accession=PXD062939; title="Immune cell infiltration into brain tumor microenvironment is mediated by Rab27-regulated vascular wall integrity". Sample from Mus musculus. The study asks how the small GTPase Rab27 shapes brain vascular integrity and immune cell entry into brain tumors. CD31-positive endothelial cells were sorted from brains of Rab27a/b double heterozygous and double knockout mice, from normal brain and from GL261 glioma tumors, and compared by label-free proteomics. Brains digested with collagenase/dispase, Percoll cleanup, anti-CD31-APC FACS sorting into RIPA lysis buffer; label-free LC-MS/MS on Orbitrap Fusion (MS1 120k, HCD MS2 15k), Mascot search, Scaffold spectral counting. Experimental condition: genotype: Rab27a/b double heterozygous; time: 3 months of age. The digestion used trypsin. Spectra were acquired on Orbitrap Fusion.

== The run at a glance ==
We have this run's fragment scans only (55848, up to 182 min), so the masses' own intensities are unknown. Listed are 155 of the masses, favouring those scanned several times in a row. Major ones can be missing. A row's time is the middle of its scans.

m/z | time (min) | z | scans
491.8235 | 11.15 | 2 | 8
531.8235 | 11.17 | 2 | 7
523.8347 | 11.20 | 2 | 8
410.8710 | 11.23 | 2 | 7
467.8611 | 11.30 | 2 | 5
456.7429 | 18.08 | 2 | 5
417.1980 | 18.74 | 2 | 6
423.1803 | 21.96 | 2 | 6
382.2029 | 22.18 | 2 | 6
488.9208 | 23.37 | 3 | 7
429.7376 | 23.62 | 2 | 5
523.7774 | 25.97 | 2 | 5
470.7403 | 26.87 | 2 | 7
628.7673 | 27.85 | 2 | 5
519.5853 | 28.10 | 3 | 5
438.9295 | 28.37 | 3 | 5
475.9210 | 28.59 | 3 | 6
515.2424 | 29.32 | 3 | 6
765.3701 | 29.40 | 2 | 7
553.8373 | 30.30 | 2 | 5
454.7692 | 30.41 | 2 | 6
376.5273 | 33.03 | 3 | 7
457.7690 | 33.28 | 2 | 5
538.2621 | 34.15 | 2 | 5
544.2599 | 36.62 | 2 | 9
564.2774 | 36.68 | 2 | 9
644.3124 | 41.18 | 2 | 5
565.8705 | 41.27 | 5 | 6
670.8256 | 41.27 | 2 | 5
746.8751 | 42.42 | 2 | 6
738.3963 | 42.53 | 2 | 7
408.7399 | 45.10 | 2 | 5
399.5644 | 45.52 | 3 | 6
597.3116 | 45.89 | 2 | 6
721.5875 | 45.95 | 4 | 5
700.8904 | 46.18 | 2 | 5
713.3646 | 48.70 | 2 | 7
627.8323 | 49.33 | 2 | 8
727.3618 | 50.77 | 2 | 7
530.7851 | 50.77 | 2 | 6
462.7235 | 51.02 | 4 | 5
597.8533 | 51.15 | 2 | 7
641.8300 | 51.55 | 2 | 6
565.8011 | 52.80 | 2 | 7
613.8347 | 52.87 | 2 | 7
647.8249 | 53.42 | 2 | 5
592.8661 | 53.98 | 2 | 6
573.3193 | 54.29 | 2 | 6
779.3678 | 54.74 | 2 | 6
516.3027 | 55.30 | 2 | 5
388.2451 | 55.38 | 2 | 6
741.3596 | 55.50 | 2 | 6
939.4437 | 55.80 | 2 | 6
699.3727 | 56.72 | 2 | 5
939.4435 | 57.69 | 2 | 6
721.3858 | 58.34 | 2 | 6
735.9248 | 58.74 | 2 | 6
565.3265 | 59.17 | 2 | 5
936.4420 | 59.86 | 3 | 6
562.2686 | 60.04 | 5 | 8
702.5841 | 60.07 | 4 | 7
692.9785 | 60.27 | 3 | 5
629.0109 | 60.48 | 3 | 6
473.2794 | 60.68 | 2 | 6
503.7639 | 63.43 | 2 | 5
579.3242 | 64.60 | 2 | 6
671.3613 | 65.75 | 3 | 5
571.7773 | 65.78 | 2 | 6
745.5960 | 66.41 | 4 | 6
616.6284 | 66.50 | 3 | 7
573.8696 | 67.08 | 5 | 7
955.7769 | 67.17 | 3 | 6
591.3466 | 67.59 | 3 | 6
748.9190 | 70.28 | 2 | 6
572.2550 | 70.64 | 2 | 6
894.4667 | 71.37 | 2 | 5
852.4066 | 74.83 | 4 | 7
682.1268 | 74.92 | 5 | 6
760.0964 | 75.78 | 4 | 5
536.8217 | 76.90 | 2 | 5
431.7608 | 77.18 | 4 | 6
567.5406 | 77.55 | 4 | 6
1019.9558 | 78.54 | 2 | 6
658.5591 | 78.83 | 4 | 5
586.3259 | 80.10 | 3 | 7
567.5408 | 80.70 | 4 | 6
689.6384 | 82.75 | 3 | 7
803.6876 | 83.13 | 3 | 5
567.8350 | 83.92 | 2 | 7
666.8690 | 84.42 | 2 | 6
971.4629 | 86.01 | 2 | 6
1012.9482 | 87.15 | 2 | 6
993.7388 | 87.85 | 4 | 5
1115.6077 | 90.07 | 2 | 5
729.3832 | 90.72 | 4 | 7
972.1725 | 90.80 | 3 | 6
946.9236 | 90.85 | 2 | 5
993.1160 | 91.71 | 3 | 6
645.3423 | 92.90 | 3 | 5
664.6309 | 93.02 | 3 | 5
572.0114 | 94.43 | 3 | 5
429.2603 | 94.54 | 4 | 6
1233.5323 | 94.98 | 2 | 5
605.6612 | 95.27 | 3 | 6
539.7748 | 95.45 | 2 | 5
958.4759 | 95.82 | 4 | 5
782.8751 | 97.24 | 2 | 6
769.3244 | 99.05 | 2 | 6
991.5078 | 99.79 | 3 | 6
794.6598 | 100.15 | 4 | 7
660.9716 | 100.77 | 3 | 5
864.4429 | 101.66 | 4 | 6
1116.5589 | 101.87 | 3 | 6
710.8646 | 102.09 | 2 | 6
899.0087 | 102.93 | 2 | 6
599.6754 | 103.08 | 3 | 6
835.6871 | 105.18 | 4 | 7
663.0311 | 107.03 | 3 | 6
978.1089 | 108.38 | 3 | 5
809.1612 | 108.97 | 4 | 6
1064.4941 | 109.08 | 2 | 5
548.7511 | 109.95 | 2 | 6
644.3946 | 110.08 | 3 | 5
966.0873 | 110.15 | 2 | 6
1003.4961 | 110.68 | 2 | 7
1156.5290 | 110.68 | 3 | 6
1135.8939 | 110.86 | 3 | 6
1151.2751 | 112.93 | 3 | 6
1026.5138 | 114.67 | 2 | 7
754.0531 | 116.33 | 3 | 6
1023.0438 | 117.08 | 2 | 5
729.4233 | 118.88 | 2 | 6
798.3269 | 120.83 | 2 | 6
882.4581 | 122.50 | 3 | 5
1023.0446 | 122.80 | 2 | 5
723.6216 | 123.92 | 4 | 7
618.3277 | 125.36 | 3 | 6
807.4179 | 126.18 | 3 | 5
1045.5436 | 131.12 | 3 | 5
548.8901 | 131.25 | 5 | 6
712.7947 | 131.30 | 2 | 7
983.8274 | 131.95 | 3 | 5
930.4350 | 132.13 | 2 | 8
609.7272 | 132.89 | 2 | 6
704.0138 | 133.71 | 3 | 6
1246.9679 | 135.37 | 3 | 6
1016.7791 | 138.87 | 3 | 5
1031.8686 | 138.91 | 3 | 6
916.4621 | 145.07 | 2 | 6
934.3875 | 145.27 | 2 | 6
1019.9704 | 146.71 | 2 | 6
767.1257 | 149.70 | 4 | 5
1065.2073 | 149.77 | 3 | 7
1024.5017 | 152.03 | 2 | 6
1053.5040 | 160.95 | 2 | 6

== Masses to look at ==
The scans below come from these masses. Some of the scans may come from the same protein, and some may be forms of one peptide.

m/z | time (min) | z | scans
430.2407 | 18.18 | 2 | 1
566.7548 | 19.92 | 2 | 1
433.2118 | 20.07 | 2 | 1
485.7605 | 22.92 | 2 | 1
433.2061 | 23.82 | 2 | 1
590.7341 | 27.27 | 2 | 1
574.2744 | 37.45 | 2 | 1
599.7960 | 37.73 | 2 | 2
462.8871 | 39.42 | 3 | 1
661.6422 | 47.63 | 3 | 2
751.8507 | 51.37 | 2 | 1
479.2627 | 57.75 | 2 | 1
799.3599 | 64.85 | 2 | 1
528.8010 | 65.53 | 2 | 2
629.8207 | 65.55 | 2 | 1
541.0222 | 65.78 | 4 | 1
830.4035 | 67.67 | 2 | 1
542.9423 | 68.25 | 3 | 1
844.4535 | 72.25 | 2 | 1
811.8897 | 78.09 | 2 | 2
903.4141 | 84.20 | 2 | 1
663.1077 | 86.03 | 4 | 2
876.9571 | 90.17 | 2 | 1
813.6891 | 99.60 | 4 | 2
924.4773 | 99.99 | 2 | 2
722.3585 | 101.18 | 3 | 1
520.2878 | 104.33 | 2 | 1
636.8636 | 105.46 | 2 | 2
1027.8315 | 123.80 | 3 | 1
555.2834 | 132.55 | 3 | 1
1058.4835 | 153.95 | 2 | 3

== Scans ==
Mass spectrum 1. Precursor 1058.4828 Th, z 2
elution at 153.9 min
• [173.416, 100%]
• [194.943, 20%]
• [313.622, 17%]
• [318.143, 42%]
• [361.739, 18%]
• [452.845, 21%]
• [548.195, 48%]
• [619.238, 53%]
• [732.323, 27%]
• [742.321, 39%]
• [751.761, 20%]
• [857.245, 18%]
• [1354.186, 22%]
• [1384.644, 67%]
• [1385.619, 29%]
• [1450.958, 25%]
Ion assignments: 742.321 (y6); 1384.644 (y12); 318.143 (b3); 548.195 (b5); 619.238 (b6); 732.323 (b7)
Candidate: [Formyl]-AAFDDAIAELDTLSEESYK (40%); other (60%)

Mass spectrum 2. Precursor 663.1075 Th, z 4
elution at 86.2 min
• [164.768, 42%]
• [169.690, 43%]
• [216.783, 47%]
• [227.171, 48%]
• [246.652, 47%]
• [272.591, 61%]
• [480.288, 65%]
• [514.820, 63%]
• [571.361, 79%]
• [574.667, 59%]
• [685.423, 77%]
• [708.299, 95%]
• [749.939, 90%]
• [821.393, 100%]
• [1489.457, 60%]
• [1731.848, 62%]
Ion assignments: 708.299 (y6); 821.393 (y7); 514.820 (b9(2+)); 571.361 (b10(2+)); 685.423 (b12(2+)); 749.939 (b13(2+))
Candidate: ALVRQPHILLLDEATSALDTESEK (90%)

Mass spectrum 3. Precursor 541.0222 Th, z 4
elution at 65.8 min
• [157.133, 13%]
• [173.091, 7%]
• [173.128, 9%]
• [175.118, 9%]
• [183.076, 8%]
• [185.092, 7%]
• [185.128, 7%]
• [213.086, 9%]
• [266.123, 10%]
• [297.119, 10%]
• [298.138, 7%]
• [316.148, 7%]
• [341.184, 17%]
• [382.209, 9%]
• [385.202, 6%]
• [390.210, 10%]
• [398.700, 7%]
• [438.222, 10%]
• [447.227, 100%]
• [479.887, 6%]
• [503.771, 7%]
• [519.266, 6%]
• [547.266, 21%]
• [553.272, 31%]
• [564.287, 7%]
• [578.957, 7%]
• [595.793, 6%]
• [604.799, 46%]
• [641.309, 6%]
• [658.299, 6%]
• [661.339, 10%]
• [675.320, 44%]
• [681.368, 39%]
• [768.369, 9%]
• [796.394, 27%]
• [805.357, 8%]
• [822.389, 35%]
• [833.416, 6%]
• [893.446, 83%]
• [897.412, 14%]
Ion assignments: 175.118 (y1); 390.210 (y3); 553.272 (y4); 681.368 (y5); 341.184 (y5(2+)); 796.394 (y6); 398.700 (y6(2+)); 893.446 (y7); 447.227 (y7(2+)); 503.771 (y8(2+)); 604.799 (y10(2+)); 661.339 (y11(2+)); 438.222 (y7-18(2+)); 595.793 (y10-18(2+)); 183.076 (b2-18); 297.119 (b3-18); 547.266 (b5-18); 675.320 (b6-18); 822.389 (b7-18); 173.091 (a2); 185.092 (internal-PD-28); 213.086 (internal-PD); 266.123 (internal-HQ); 298.138 (internal-IDS-18); 316.148 (internal-IDS)
Candidate: EANIHQFIDSLPDKYNTR (99%)

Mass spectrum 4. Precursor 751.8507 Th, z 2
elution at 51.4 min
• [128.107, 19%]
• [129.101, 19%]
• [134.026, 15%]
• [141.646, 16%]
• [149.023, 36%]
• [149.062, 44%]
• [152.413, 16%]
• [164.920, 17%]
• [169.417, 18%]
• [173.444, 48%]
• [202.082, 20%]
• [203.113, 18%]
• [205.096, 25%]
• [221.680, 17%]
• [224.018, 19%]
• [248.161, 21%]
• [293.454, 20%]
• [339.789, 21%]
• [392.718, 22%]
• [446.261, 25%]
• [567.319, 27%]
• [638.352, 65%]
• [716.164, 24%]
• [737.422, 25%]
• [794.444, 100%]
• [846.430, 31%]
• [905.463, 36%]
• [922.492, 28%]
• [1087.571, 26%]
Ion assignments: 248.161 (y2); 567.319 (y5); 638.352 (y6); 737.422 (y7); 794.444 (y8); 922.492 (y9); 205.096 (b2); 129.101 (y1-18); 905.463 (y9-17)
Candidate: FGSC[+58.0055]QQGVAATFTK (90%)

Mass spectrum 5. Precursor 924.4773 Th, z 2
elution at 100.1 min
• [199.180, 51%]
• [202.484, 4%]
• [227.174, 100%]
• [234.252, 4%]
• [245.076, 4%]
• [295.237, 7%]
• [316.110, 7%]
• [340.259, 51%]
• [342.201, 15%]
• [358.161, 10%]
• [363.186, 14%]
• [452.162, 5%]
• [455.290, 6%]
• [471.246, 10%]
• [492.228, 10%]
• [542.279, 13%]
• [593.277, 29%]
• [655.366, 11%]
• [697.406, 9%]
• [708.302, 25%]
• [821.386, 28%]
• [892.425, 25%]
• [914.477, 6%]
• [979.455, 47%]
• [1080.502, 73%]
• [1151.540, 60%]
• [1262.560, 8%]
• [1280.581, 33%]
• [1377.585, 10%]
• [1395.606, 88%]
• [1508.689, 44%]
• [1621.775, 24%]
Ion assignments: 363.186 (y3); 492.228 (y4); 593.277 (y5); 708.302 (y6); 821.386 (y7); 892.425 (y8); 979.455 (y9); 1080.502 (y10); 1151.540 (y11); 1280.581 (y12); 1395.606 (y13); 1508.689 (y14); 1621.775 (y15); 227.174 (b2); 340.259 (b3); 697.406 (b6); 1262.560 (y12-18); 1377.585 (y13-18); 199.180 (a2); 245.076 (internal-DE); 316.110 (internal-DEA); 342.201 (internal-LLD); 358.161 (internal-LDE); 471.246 (internal-LLDE)
Candidate: ILLLDEATSALDTESEK (99%)

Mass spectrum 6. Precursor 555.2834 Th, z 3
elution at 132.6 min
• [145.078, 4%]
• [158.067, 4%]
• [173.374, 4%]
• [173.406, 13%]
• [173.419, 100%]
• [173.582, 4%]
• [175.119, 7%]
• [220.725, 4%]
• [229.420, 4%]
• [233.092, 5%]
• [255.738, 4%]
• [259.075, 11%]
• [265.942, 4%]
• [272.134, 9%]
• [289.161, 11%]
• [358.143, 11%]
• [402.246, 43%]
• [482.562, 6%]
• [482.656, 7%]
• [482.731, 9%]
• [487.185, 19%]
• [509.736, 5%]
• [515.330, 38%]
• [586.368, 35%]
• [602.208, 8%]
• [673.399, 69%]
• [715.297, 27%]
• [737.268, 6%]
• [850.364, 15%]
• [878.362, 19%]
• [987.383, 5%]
Ion assignments: 175.119 (y1); 289.161 (y2); 402.246 (y3); 515.330 (y4); 586.368 (y5); 673.399 (y6); 715.297 (b6); 878.362 (b7); 272.134 (y2-17); 850.364 (a7); 259.075 (internal-PC[+58.0055]); 358.143 (internal-PC[+58.0055]V); 487.185 (internal-PC[+58.0055]VE)
Candidate: LPC[+58.0055]VEDYLSAILNR (90%)

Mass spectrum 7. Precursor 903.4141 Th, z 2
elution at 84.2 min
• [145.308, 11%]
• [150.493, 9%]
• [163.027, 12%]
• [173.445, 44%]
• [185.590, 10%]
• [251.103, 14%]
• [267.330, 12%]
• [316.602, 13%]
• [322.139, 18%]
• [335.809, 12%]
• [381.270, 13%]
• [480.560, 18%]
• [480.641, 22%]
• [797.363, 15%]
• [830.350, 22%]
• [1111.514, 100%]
Ion assignments: 830.350 (y8); 1111.514 (y11); 251.103 (b2); 322.139 (b3)
Candidate: SYALC[+58.0055]VPLAPGEGC[+58.0055]GPR (90%)

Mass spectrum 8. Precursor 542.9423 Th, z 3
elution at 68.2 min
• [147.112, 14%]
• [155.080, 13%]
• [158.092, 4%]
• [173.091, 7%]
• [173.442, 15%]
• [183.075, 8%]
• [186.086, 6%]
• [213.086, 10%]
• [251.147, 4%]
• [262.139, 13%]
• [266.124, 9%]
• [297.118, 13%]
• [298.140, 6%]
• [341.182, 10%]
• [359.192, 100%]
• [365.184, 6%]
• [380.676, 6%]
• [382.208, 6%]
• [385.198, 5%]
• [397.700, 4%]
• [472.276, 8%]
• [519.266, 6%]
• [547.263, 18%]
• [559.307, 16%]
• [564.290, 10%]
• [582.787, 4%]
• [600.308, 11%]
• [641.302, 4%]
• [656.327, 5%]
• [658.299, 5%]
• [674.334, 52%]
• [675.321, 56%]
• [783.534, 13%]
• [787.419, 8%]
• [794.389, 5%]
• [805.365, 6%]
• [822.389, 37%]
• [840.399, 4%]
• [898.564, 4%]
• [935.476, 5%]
Compared with scan 3, the neutral mass is about 534.25 Da lighter. Shifted by that mass: that scan's y5 to 147.112 (y1 here), y6 to 262.139 (y2 here), y7 to 359.192 (y3 here).
Ion assignments: 147.112 (y1); 262.139 (y2); 359.192 (y3); 472.276 (y4); 559.307 (y5); 674.334 (y6); 787.419 (y7); 600.308 (y10(2+)); 840.399 (b7); 341.182 (y3-18); 656.327 (y6-18); 183.075 (b2-18); 297.118 (b3-18); 547.263 (b5-18); 675.321 (b6-18); 822.389 (b7-18); 935.476 (b8-18); 173.091 (a2); 158.092 (internal-AN-28); 186.086 (internal-AN); 213.086 (internal-PD); 251.147 (internal-IH); 266.124 (internal-HQ)
Candidate: EANIHQFIDSLPDK (99%)

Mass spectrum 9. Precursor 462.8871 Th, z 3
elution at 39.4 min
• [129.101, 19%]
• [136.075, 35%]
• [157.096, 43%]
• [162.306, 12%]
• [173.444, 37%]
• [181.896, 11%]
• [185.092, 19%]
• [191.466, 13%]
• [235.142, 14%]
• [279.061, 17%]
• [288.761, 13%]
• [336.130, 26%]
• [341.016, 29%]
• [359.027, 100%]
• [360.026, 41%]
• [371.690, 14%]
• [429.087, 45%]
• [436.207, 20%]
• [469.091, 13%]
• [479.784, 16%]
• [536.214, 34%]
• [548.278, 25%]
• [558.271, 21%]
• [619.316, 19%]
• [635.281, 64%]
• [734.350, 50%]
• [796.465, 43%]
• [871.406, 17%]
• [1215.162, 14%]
Ion assignments: 336.130 (y2); 536.214 (y4); 635.281 (y5); 734.350 (y6); 871.406 (y7); 436.207 (y7(2+)); 558.271 (y9(2+)); 185.092 (b2); 157.096 (a2)
Candidate: SPSPFHVVAEC[+58.0055]R (90%)

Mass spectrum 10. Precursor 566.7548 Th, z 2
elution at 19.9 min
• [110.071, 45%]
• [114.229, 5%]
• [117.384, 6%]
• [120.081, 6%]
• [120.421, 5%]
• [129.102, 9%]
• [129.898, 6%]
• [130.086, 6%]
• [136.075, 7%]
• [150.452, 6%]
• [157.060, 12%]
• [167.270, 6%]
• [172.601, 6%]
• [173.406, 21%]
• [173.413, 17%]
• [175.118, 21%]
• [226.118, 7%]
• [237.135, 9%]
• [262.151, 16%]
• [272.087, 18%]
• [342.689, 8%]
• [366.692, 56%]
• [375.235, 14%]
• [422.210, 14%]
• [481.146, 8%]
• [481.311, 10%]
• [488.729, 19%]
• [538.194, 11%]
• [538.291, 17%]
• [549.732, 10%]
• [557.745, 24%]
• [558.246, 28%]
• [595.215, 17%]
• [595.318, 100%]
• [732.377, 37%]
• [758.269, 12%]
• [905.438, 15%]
Ion assignments: 175.118 (y1); 262.151 (y2); 375.235 (y3); 538.291 (y4); 595.318 (y5); 732.377 (y6); 366.692 (y6(2+)); 488.729 (y8(2+)); 157.060 (b1); 272.087 (b2); 538.194 (b4); 595.215 (b5); 758.269 (b6); 422.210 (y7-18(2+)); 557.745 (parent-18(2+)); 558.246 (parent-17(2+)); 110.071 (immonium H); 136.075 (immonium Y)
Candidate: [Formyl]-QDEHGYISR (90%)

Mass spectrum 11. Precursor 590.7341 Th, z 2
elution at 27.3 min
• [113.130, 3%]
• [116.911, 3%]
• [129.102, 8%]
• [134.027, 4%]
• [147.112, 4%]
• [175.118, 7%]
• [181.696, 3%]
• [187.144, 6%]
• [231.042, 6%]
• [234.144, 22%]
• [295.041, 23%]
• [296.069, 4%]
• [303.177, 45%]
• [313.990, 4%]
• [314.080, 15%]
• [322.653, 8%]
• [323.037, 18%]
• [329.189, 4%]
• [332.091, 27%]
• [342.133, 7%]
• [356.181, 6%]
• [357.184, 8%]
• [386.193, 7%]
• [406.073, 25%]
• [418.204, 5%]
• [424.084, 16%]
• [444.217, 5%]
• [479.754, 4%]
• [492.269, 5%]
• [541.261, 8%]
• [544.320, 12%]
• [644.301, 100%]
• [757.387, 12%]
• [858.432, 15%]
Ion assignments: 175.118 (y1); 303.177 (y2); 418.204 (y3); 644.301 (y5); 322.653 (y5(2+)); 757.387 (y6); 858.432 (y7); 323.037 (b2); 424.084 (b3); 406.073 (b3-18); 134.027 (a1); 295.041 (a2)
Candidate: C[+58.0055]C[+58.0055]TLPEDQR (90%)

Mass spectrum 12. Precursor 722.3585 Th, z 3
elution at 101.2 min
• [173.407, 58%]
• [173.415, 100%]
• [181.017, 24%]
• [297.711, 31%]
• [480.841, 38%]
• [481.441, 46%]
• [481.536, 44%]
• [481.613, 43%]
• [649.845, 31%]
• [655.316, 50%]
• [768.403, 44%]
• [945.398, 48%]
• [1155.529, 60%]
Ion assignments: 945.398 (y7); 1155.529 (y9); 655.316 (b5); 768.403 (b6)
Candidate: [+42.0106]-SLHQFLLEPITC[+58.0055]HAWNR (90%)

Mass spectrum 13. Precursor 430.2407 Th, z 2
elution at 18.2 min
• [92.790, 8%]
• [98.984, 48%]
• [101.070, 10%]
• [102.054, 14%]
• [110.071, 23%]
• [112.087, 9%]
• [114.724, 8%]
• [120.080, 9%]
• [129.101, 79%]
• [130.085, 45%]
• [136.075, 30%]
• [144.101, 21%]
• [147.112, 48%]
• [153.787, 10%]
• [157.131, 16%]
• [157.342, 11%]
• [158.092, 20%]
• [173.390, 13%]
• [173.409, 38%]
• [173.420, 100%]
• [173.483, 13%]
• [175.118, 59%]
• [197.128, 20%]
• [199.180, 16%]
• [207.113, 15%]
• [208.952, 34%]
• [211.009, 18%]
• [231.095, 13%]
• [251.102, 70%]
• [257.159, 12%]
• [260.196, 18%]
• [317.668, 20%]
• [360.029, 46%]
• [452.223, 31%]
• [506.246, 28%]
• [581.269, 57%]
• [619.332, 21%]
Ion assignments: none made
Candidate: none found

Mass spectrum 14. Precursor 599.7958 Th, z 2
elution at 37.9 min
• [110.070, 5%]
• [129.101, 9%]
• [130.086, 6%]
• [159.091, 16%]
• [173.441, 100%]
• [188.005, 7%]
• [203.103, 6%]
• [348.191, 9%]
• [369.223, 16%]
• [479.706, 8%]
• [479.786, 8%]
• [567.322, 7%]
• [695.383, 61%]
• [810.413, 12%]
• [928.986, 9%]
Ion assignments: 369.223 (y3); 695.383 (y6); 348.191 (y6(2+)); 810.413 (y7); 203.103 (b2); 159.091 (immonium W)
Candidate: TTWDPTQPPR (90%)

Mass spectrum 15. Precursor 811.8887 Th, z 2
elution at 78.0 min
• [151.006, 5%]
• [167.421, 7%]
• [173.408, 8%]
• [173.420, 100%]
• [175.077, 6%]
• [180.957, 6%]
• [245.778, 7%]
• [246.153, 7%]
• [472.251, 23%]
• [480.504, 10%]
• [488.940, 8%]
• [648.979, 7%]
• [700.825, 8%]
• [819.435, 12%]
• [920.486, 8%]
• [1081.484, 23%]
Ion assignments: 246.153 (y2); 472.251 (y4); 819.435 (y7); 920.486 (y8); 1081.484 (y9)
Candidate: AVLEEC[+58.0055]TSFIPEAR (90%)

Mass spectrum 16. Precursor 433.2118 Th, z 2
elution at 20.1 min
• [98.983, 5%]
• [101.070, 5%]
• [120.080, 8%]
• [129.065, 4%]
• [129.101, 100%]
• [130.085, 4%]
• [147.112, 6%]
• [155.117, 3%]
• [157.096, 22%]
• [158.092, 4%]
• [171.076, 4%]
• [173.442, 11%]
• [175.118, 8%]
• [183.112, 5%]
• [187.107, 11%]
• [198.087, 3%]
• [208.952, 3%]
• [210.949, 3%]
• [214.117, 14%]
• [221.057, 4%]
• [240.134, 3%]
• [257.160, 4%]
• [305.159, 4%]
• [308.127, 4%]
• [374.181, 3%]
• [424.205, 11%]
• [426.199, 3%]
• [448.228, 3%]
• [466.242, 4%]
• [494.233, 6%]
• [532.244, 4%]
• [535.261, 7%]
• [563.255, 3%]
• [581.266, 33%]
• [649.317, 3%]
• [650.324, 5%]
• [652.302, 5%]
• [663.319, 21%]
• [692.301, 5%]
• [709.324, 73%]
Ion assignments: 175.118 (y1); 494.233 (y4); 581.266 (y5); 652.302 (y6); 709.324 (y7); 157.096 (b2); 214.117 (b3); 158.092 (y1-17); 305.159 (y2-17); 563.255 (y5-18); 692.301 (y7-17); 129.101 (a2); 424.205 (parent-18(2+)); 101.070 (internal-GA-28); 129.065 (internal-GA); 120.080 (immonium F)
Candidate: GVGASGS[Formyl]FR (50%); GVGAS[Formyl]GSFR (35%)

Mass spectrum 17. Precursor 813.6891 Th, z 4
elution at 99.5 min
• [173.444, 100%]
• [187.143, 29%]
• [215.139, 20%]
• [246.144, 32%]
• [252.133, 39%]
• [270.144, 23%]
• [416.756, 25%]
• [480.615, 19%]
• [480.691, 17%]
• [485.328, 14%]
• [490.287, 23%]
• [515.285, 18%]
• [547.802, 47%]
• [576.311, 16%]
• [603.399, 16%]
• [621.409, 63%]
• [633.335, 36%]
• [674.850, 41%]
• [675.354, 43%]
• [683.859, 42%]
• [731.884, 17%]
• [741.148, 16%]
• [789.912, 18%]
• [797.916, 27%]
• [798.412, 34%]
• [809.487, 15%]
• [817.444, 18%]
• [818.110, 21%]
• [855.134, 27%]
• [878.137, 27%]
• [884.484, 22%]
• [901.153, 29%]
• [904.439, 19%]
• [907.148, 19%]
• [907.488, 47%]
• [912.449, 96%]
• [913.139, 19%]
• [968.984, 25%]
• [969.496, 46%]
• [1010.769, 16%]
Ion assignments: none made
Candidate: none found

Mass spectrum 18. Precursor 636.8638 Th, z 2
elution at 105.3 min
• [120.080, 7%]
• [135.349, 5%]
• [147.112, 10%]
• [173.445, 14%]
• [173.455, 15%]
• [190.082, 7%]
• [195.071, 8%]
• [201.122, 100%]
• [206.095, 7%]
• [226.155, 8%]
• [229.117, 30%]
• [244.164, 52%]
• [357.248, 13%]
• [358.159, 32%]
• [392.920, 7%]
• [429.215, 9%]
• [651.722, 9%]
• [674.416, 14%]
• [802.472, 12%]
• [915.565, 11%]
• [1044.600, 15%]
Ion assignments: 147.112 (y1); 244.164 (y2); 357.248 (y3); 674.416 (y6); 802.472 (y7); 915.565 (y8); 1044.600 (y9); 229.117 (b2); 358.159 (b3); 226.155 (y2-18); 201.122 (a2); 120.080 (immonium F)
Candidate: DIELQGFLIPK (99%)

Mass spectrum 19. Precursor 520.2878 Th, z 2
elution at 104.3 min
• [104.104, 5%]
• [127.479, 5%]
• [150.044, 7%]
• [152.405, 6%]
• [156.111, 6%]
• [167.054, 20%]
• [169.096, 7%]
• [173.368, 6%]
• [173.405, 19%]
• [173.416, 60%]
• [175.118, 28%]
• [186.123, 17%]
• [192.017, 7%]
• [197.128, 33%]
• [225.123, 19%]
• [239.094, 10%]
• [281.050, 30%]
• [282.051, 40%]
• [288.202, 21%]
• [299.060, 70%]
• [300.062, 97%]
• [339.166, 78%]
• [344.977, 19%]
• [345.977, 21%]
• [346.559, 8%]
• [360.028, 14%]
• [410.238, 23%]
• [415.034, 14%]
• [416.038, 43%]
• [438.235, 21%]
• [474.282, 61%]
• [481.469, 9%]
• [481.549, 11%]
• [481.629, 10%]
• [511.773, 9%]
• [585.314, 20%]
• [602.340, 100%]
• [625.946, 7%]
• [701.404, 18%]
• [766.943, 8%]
Ion assignments: 175.118 (y1); 288.202 (y2); 474.282 (y3); 602.340 (y4); 701.404 (y5); 225.123 (b2); 339.166 (b3); 438.235 (b4); 585.314 (y4-17); 197.128 (a2); 410.238 (a4); 511.773 (parent-17(2+))
Candidate: [Gln->pyro-Glu]-QLNVQWLR (99%)

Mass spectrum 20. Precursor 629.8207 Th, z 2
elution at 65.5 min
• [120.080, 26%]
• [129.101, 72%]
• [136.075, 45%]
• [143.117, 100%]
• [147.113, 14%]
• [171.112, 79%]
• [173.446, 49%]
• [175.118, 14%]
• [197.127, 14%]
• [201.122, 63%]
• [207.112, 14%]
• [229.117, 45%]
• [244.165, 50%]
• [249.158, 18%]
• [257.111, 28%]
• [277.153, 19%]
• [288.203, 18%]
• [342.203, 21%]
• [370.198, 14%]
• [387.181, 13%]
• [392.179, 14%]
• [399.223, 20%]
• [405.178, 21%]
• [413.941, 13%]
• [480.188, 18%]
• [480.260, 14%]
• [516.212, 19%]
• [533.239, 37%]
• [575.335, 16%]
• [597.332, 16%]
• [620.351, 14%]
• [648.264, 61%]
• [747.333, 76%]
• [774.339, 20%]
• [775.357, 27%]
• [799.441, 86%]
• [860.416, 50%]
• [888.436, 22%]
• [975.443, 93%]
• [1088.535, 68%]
Ion assignments: 147.113 (y1); 244.165 (y2); 405.178 (y3); 533.239 (y4); 648.264 (y5); 747.333 (y6); 860.416 (y7); 975.443 (y8); 1088.535 (y9); 171.112 (b2); 399.223 (b4); 129.101 (y1-18); 516.212 (y4-17); 143.117 (a2); 201.122 (internal-LD-28); 229.117 (internal-LD); 342.203 (internal-LDL)
Candidate: AVLDLVDQC[+58.0055]PK (90%)

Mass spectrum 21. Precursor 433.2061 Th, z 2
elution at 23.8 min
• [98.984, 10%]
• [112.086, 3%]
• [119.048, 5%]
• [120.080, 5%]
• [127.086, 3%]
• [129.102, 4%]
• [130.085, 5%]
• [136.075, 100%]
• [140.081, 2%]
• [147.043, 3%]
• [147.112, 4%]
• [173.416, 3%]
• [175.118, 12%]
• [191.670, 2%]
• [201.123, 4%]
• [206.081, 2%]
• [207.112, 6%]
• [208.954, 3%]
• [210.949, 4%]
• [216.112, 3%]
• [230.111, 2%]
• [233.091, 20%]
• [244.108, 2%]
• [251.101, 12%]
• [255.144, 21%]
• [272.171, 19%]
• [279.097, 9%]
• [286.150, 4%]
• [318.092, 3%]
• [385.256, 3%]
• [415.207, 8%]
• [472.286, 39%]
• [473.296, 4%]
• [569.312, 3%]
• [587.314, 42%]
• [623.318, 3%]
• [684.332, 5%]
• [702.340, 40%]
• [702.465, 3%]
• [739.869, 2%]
Ion assignments: 175.118 (y1); 272.171 (y2); 385.256 (y3); 472.286 (y4); 587.314 (y5); 702.340 (y6); 279.097 (b2); 255.144 (y2-17); 684.332 (y6-18); 251.101 (a2); 201.123 (internal-SI); 318.092 (internal-DDS); 112.086 (immonium R-17); 136.075 (immonium Y)
Candidate: YDDSIPR (99%)

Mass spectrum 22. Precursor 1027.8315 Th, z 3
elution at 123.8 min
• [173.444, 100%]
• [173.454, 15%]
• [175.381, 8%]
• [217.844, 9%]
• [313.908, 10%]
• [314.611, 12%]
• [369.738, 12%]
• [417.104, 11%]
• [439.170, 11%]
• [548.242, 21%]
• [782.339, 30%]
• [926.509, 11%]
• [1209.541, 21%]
Ion assignments: 548.242 (y5); 782.339 (y7); 1209.541 (y11); 926.509 (b9)
Candidate: AQLGIVSQEPILFDC[+58.0055]SIAENIAYGDNSR (60%); other (40%)

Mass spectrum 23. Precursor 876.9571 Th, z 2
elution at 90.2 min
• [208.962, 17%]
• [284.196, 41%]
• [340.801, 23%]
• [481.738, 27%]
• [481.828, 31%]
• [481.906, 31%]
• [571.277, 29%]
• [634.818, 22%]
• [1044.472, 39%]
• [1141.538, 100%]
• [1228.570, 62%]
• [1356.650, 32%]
Ion assignments: 1141.538 (y9); 571.277 (y9(2+)); 1228.570 (y10); 1356.650 (y11); 284.196 (b3)
Candidate: AVLLQSPPPC[+58.0055]ISQWR (90%)

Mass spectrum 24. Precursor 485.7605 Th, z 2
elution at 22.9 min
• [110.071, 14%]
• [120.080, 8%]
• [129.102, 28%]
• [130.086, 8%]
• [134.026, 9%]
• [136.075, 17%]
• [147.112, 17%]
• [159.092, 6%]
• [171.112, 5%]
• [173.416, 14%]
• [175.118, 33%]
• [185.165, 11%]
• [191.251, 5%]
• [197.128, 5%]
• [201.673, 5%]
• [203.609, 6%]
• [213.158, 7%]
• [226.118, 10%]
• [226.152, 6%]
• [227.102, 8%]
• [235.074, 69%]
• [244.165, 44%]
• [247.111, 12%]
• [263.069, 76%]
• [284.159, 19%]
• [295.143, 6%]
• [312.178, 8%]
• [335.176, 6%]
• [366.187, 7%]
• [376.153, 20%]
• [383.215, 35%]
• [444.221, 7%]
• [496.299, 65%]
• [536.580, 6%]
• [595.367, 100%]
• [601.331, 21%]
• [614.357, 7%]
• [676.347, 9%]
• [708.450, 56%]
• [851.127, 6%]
Ion assignments: 175.118 (y1); 312.178 (y2); 383.215 (y3); 496.299 (y4); 595.367 (y5); 708.450 (y6); 263.069 (b2); 376.153 (b3); 366.187 (y3-17); 235.074 (a2); 185.165 (internal-IV-28); 213.158 (internal-IV); 110.071 (immonium H)
Candidate: TC[+58.0055]IVIAHR (90%)

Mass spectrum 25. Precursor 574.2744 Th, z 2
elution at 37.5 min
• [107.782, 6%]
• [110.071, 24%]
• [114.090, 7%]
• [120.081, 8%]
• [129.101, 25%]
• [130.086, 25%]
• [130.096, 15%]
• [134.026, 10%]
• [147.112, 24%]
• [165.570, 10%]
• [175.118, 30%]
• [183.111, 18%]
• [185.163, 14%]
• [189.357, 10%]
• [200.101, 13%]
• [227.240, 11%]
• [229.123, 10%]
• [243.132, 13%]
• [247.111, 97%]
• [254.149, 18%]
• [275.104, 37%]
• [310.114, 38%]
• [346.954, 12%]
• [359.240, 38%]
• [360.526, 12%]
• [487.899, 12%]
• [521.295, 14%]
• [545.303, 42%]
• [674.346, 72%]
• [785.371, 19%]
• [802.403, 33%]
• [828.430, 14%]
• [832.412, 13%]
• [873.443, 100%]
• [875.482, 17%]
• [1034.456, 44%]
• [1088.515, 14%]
Ion assignments: 175.118 (y1); 359.240 (y3); 545.303 (y5); 674.346 (y6); 802.403 (y7); 873.443 (y8); 1034.456 (y9); 275.104 (b2); 785.371 (y7-17); 247.111 (a2); 200.101 (internal-AQ)
Candidate: LC[+58.0055]AQEADALR (90%)

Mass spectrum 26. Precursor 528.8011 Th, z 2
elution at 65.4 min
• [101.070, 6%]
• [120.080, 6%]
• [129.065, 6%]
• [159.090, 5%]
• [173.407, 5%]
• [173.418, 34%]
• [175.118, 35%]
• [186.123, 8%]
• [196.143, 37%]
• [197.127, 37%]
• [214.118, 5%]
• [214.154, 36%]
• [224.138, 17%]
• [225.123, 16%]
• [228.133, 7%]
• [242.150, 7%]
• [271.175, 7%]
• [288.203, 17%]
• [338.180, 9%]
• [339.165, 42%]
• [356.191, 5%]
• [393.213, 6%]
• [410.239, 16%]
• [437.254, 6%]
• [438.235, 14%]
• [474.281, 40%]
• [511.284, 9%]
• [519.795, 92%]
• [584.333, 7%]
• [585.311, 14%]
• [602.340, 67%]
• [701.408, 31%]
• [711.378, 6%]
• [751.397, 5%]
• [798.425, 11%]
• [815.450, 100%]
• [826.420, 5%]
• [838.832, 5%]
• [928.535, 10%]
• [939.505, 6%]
Against scan 19, this peptide measures about 17.03 Da heavier. The peaks in common include scan 19's y1, y2, y3, y4 and y5. Shifted by that mass: scan 19's b2 to 242.150, b3 to 356.191.
Ion assignments: 175.118 (y1); 288.203 (y2); 474.281 (y3); 602.340 (y4); 701.408 (y5); 815.450 (y6); 928.535 (y7); 242.150 (b2); 356.191 (b3); 271.175 (y2-17); 584.333 (y4-18); 585.311 (y4-17); 798.425 (y6-17); 224.138 (b2-18); 225.123 (b2-17); 338.180 (b3-18); 339.165 (b3-17); 437.254 (b4-18); 438.235 (b4-17); 101.070 (a1); 214.154 (a2); 519.795 (parent-18(2+)); 186.123 (internal-NV-28); 214.118 (internal-NV); 228.133 (internal-LN); 159.090 (immonium W)
Candidate: QLNVQWLR (99%)

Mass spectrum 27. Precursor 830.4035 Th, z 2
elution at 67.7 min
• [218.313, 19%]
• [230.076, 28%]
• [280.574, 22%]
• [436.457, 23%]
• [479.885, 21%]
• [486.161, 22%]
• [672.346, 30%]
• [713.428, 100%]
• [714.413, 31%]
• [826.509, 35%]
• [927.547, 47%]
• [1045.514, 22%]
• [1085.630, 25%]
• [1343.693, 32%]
Ion assignments: 713.428 (y7); 826.509 (y8); 927.547 (y9); 1085.630 (y11); 1343.693 (y13); 672.346 (y13(2+)); 230.076 (b2)
Candidate: NDSPC[+58.0055]GTTIGPILASR (90%)

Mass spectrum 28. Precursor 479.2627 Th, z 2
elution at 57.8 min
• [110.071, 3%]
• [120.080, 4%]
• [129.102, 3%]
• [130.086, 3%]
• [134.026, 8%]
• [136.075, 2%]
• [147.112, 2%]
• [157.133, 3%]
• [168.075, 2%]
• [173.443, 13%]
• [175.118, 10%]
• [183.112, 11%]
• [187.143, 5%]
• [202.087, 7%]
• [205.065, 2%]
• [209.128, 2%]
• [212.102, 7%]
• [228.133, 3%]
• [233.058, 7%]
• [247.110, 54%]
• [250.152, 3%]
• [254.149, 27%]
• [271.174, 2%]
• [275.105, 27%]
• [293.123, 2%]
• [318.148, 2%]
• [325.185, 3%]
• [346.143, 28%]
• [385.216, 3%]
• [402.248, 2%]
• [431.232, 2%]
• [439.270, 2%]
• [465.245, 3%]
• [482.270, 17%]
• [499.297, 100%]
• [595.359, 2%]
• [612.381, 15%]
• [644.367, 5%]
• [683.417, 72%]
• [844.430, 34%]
Ion assignments: 175.118 (y1); 402.248 (y3); 499.297 (y4); 250.152 (y4(2+)); 612.381 (y5); 683.417 (y6); 844.430 (y7); 275.105 (b2); 346.143 (b3); 271.174 (y2-17); 385.216 (y3-17); 482.270 (y4-17); 595.359 (y5-17); 247.110 (a2); 318.148 (a3); 205.065 (internal-C[+58.0055]A-28); 212.102 (internal-PN); 228.133 (internal-NL); 233.058 (internal-C[+58.0055]A); 325.185 (internal-IPN)
Candidate: LC[+58.0055]AIPNLR (90%)

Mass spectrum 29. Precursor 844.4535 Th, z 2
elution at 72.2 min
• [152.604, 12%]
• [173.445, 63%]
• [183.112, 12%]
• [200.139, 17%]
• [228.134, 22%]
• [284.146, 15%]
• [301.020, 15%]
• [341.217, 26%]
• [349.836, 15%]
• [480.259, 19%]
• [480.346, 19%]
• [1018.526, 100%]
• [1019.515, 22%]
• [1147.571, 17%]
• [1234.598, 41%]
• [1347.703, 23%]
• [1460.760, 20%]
Ion assignments: 1018.526 (y9); 1147.571 (y10); 1234.598 (y11); 1460.760 (y13); 228.134 (b2); 341.217 (b3); 200.139 (a2)
Candidate: QVLLSEPQEAAALYR (90%)

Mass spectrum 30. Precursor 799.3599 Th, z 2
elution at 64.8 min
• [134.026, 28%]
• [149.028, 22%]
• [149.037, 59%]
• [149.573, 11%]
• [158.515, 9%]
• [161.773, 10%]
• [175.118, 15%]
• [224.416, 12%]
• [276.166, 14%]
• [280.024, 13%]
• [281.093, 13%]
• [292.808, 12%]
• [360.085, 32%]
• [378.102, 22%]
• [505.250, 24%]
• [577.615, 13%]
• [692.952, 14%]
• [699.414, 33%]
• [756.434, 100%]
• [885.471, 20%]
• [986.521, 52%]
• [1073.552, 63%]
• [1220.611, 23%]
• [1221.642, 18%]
Ion assignments: 175.118 (y1); 276.166 (y2); 699.414 (y6); 756.434 (y7); 885.471 (y8); 986.521 (y9); 1073.552 (y10); 1220.611 (y11); 360.085 (b3-18)
Candidate: DTC[+58.0055]FSTEGPNLVTR (90%)

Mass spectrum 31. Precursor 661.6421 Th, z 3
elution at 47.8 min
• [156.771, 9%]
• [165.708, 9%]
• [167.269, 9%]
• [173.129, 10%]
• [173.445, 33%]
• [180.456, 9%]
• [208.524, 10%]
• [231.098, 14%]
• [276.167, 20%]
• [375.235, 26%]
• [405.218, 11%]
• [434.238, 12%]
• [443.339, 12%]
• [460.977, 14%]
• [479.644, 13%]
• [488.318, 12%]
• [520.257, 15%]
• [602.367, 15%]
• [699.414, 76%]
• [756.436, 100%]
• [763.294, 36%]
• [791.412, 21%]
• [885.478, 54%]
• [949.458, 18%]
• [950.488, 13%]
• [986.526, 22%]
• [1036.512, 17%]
Relative to scan 30, the neutral mass is about 385.20 Da heavier. Recurring here: scan 30's y2, y6, y7, y8 and y9.
Ion assignments: 276.167 (y2); 375.235 (y3); 488.318 (y4); 602.367 (y5); 699.414 (y6); 756.436 (y7); 885.478 (y8); 986.526 (y9); 763.294 (b7); 434.238 (y8-18(2+)); 231.098 (internal-TE)
Candidate: AADKDTC[+58.0055]FSTEGPNLVTR (90%)

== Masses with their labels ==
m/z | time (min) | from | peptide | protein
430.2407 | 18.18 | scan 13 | unknown | -
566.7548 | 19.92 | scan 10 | [Formyl]-QDEHGYISR | Hspb1
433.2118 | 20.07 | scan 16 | GVGASGS[Formyl]FR (site uncertain) | H1-0
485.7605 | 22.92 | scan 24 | TC[+58.0055]IVIAHR | Abcb1a (or a close relative)
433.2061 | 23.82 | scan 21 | YDDSIPR | Itga6
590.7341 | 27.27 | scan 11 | C[+58.0055]C[+58.0055]TLPEDQR | Alb
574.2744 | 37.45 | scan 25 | LC[+58.0055]AQEADALR | Synm
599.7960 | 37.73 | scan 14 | TTWDPTQPPR | Cyp2d22
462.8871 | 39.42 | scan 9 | SPSPFHVVAEC[+58.0055]R | Dnpep
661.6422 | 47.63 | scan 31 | AADKDTC[+58.0055]FSTEGPNLVTR | Alb
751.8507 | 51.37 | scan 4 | FGSC[+58.0055]QQGVAATFTK | Itga6
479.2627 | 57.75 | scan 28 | LC[+58.0055]AIPNLR | Alb
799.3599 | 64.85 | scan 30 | DTC[+58.0055]FSTEGPNLVTR | Alb
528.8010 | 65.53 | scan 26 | QLNVQWLR | Abcb1a (or a close relative)
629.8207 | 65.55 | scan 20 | AVLDLVDQC[+58.0055]PK | Cmpk2
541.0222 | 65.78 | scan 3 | EANIHQFIDSLPDKYNTR | Abcb1a (or a close relative)
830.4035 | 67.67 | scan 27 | NDSPC[+58.0055]GTTIGPILASR | Dnpep
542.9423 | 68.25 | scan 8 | EANIHQFIDSLPDK | Abcb1a (or a close relative)
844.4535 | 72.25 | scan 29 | QVLLSEPQEAAALYR | Apeh
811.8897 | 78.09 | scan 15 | AVLEEC[+58.0055]TSFIPEAR | Cmpk2
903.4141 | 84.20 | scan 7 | SYALC[+58.0055]VPLAPGEGC[+58.0055]GPR | Cmpk2
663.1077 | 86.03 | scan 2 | ALVRQPHILLLDEATSALDTESEK | Abcb1a (or a close relative)
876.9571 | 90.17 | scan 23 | AVLLQSPPPC[+58.0055]ISQWR | Cmpk2
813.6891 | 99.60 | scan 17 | unknown | -
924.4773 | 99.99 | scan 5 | ILLLDEATSALDTESEK | Abcb1a (or a close relative)
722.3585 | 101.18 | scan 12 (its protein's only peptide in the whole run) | [+42.0106]-SLHQFLLEPITC[+58.0055]HAWNR | Arpc1a (rests on one peptide)
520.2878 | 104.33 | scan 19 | [Gln->pyro-Glu]-QLNVQWLR | Abcb1a (or a close relative)
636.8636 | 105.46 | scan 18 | DIELQGFLIPK | Cyp2d22
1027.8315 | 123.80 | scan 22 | AQLGIVSQEPILFDC[+58.0055]SIAENIAYGDNSR (uncertain) | Abcb1a (or a close relative), if the peptide is right
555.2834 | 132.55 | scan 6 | LPC[+58.0055]VEDYLSAILNR | Alb
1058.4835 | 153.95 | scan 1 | [Formyl]-AAFDDAIAELDTLSEESYK (only a guess) | Ywhae, if the peptide is right

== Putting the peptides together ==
- Scans 2, 3, 5, 8, 19, 24 and 26: 6 peptides of ATP-dependent translocase ABCB1 (Abcb1a, P21447). These scans cover residues 1099-1106, 1147-1164, 1185-1208 and 1222-1229 of its 1276 residues. Each could also come from a close relative. Scan 22 may belong here too.
- Scans 4 and 21: 2 peptides of Integrin alpha-6 (Itga6, Q61739). These scans cover residues 185-198 and 1047-1053 of its 1091 residues.
- Scans 6, 11, 28, 30 and 31: 5 peptides of Albumin (Alb, P07724). These scans cover residues 98-105, 461-483 and 585-602 of its 608 residues.
- Scans 7, 15, 20 and 23: 4 peptides of UMP-CMP kinase 2, mitochondrial (Cmpk2, Q3U5Q7). These scans cover residues 72-88, 221-245 and 278-292 of its 447 residues.
- Scans 9 and 27: 2 peptides of Aspartyl aminopeptidase (Dnpep, Q9Z2W0). These scans cover residues 26-37 and 407-422 of its 473 residues.
- Scans 14 and 18: 2 peptides of Cytochrome P450 (Cyp2d22, Q9JKY7). These scans cover residues 263-272 and 384-394 of its 500 residues.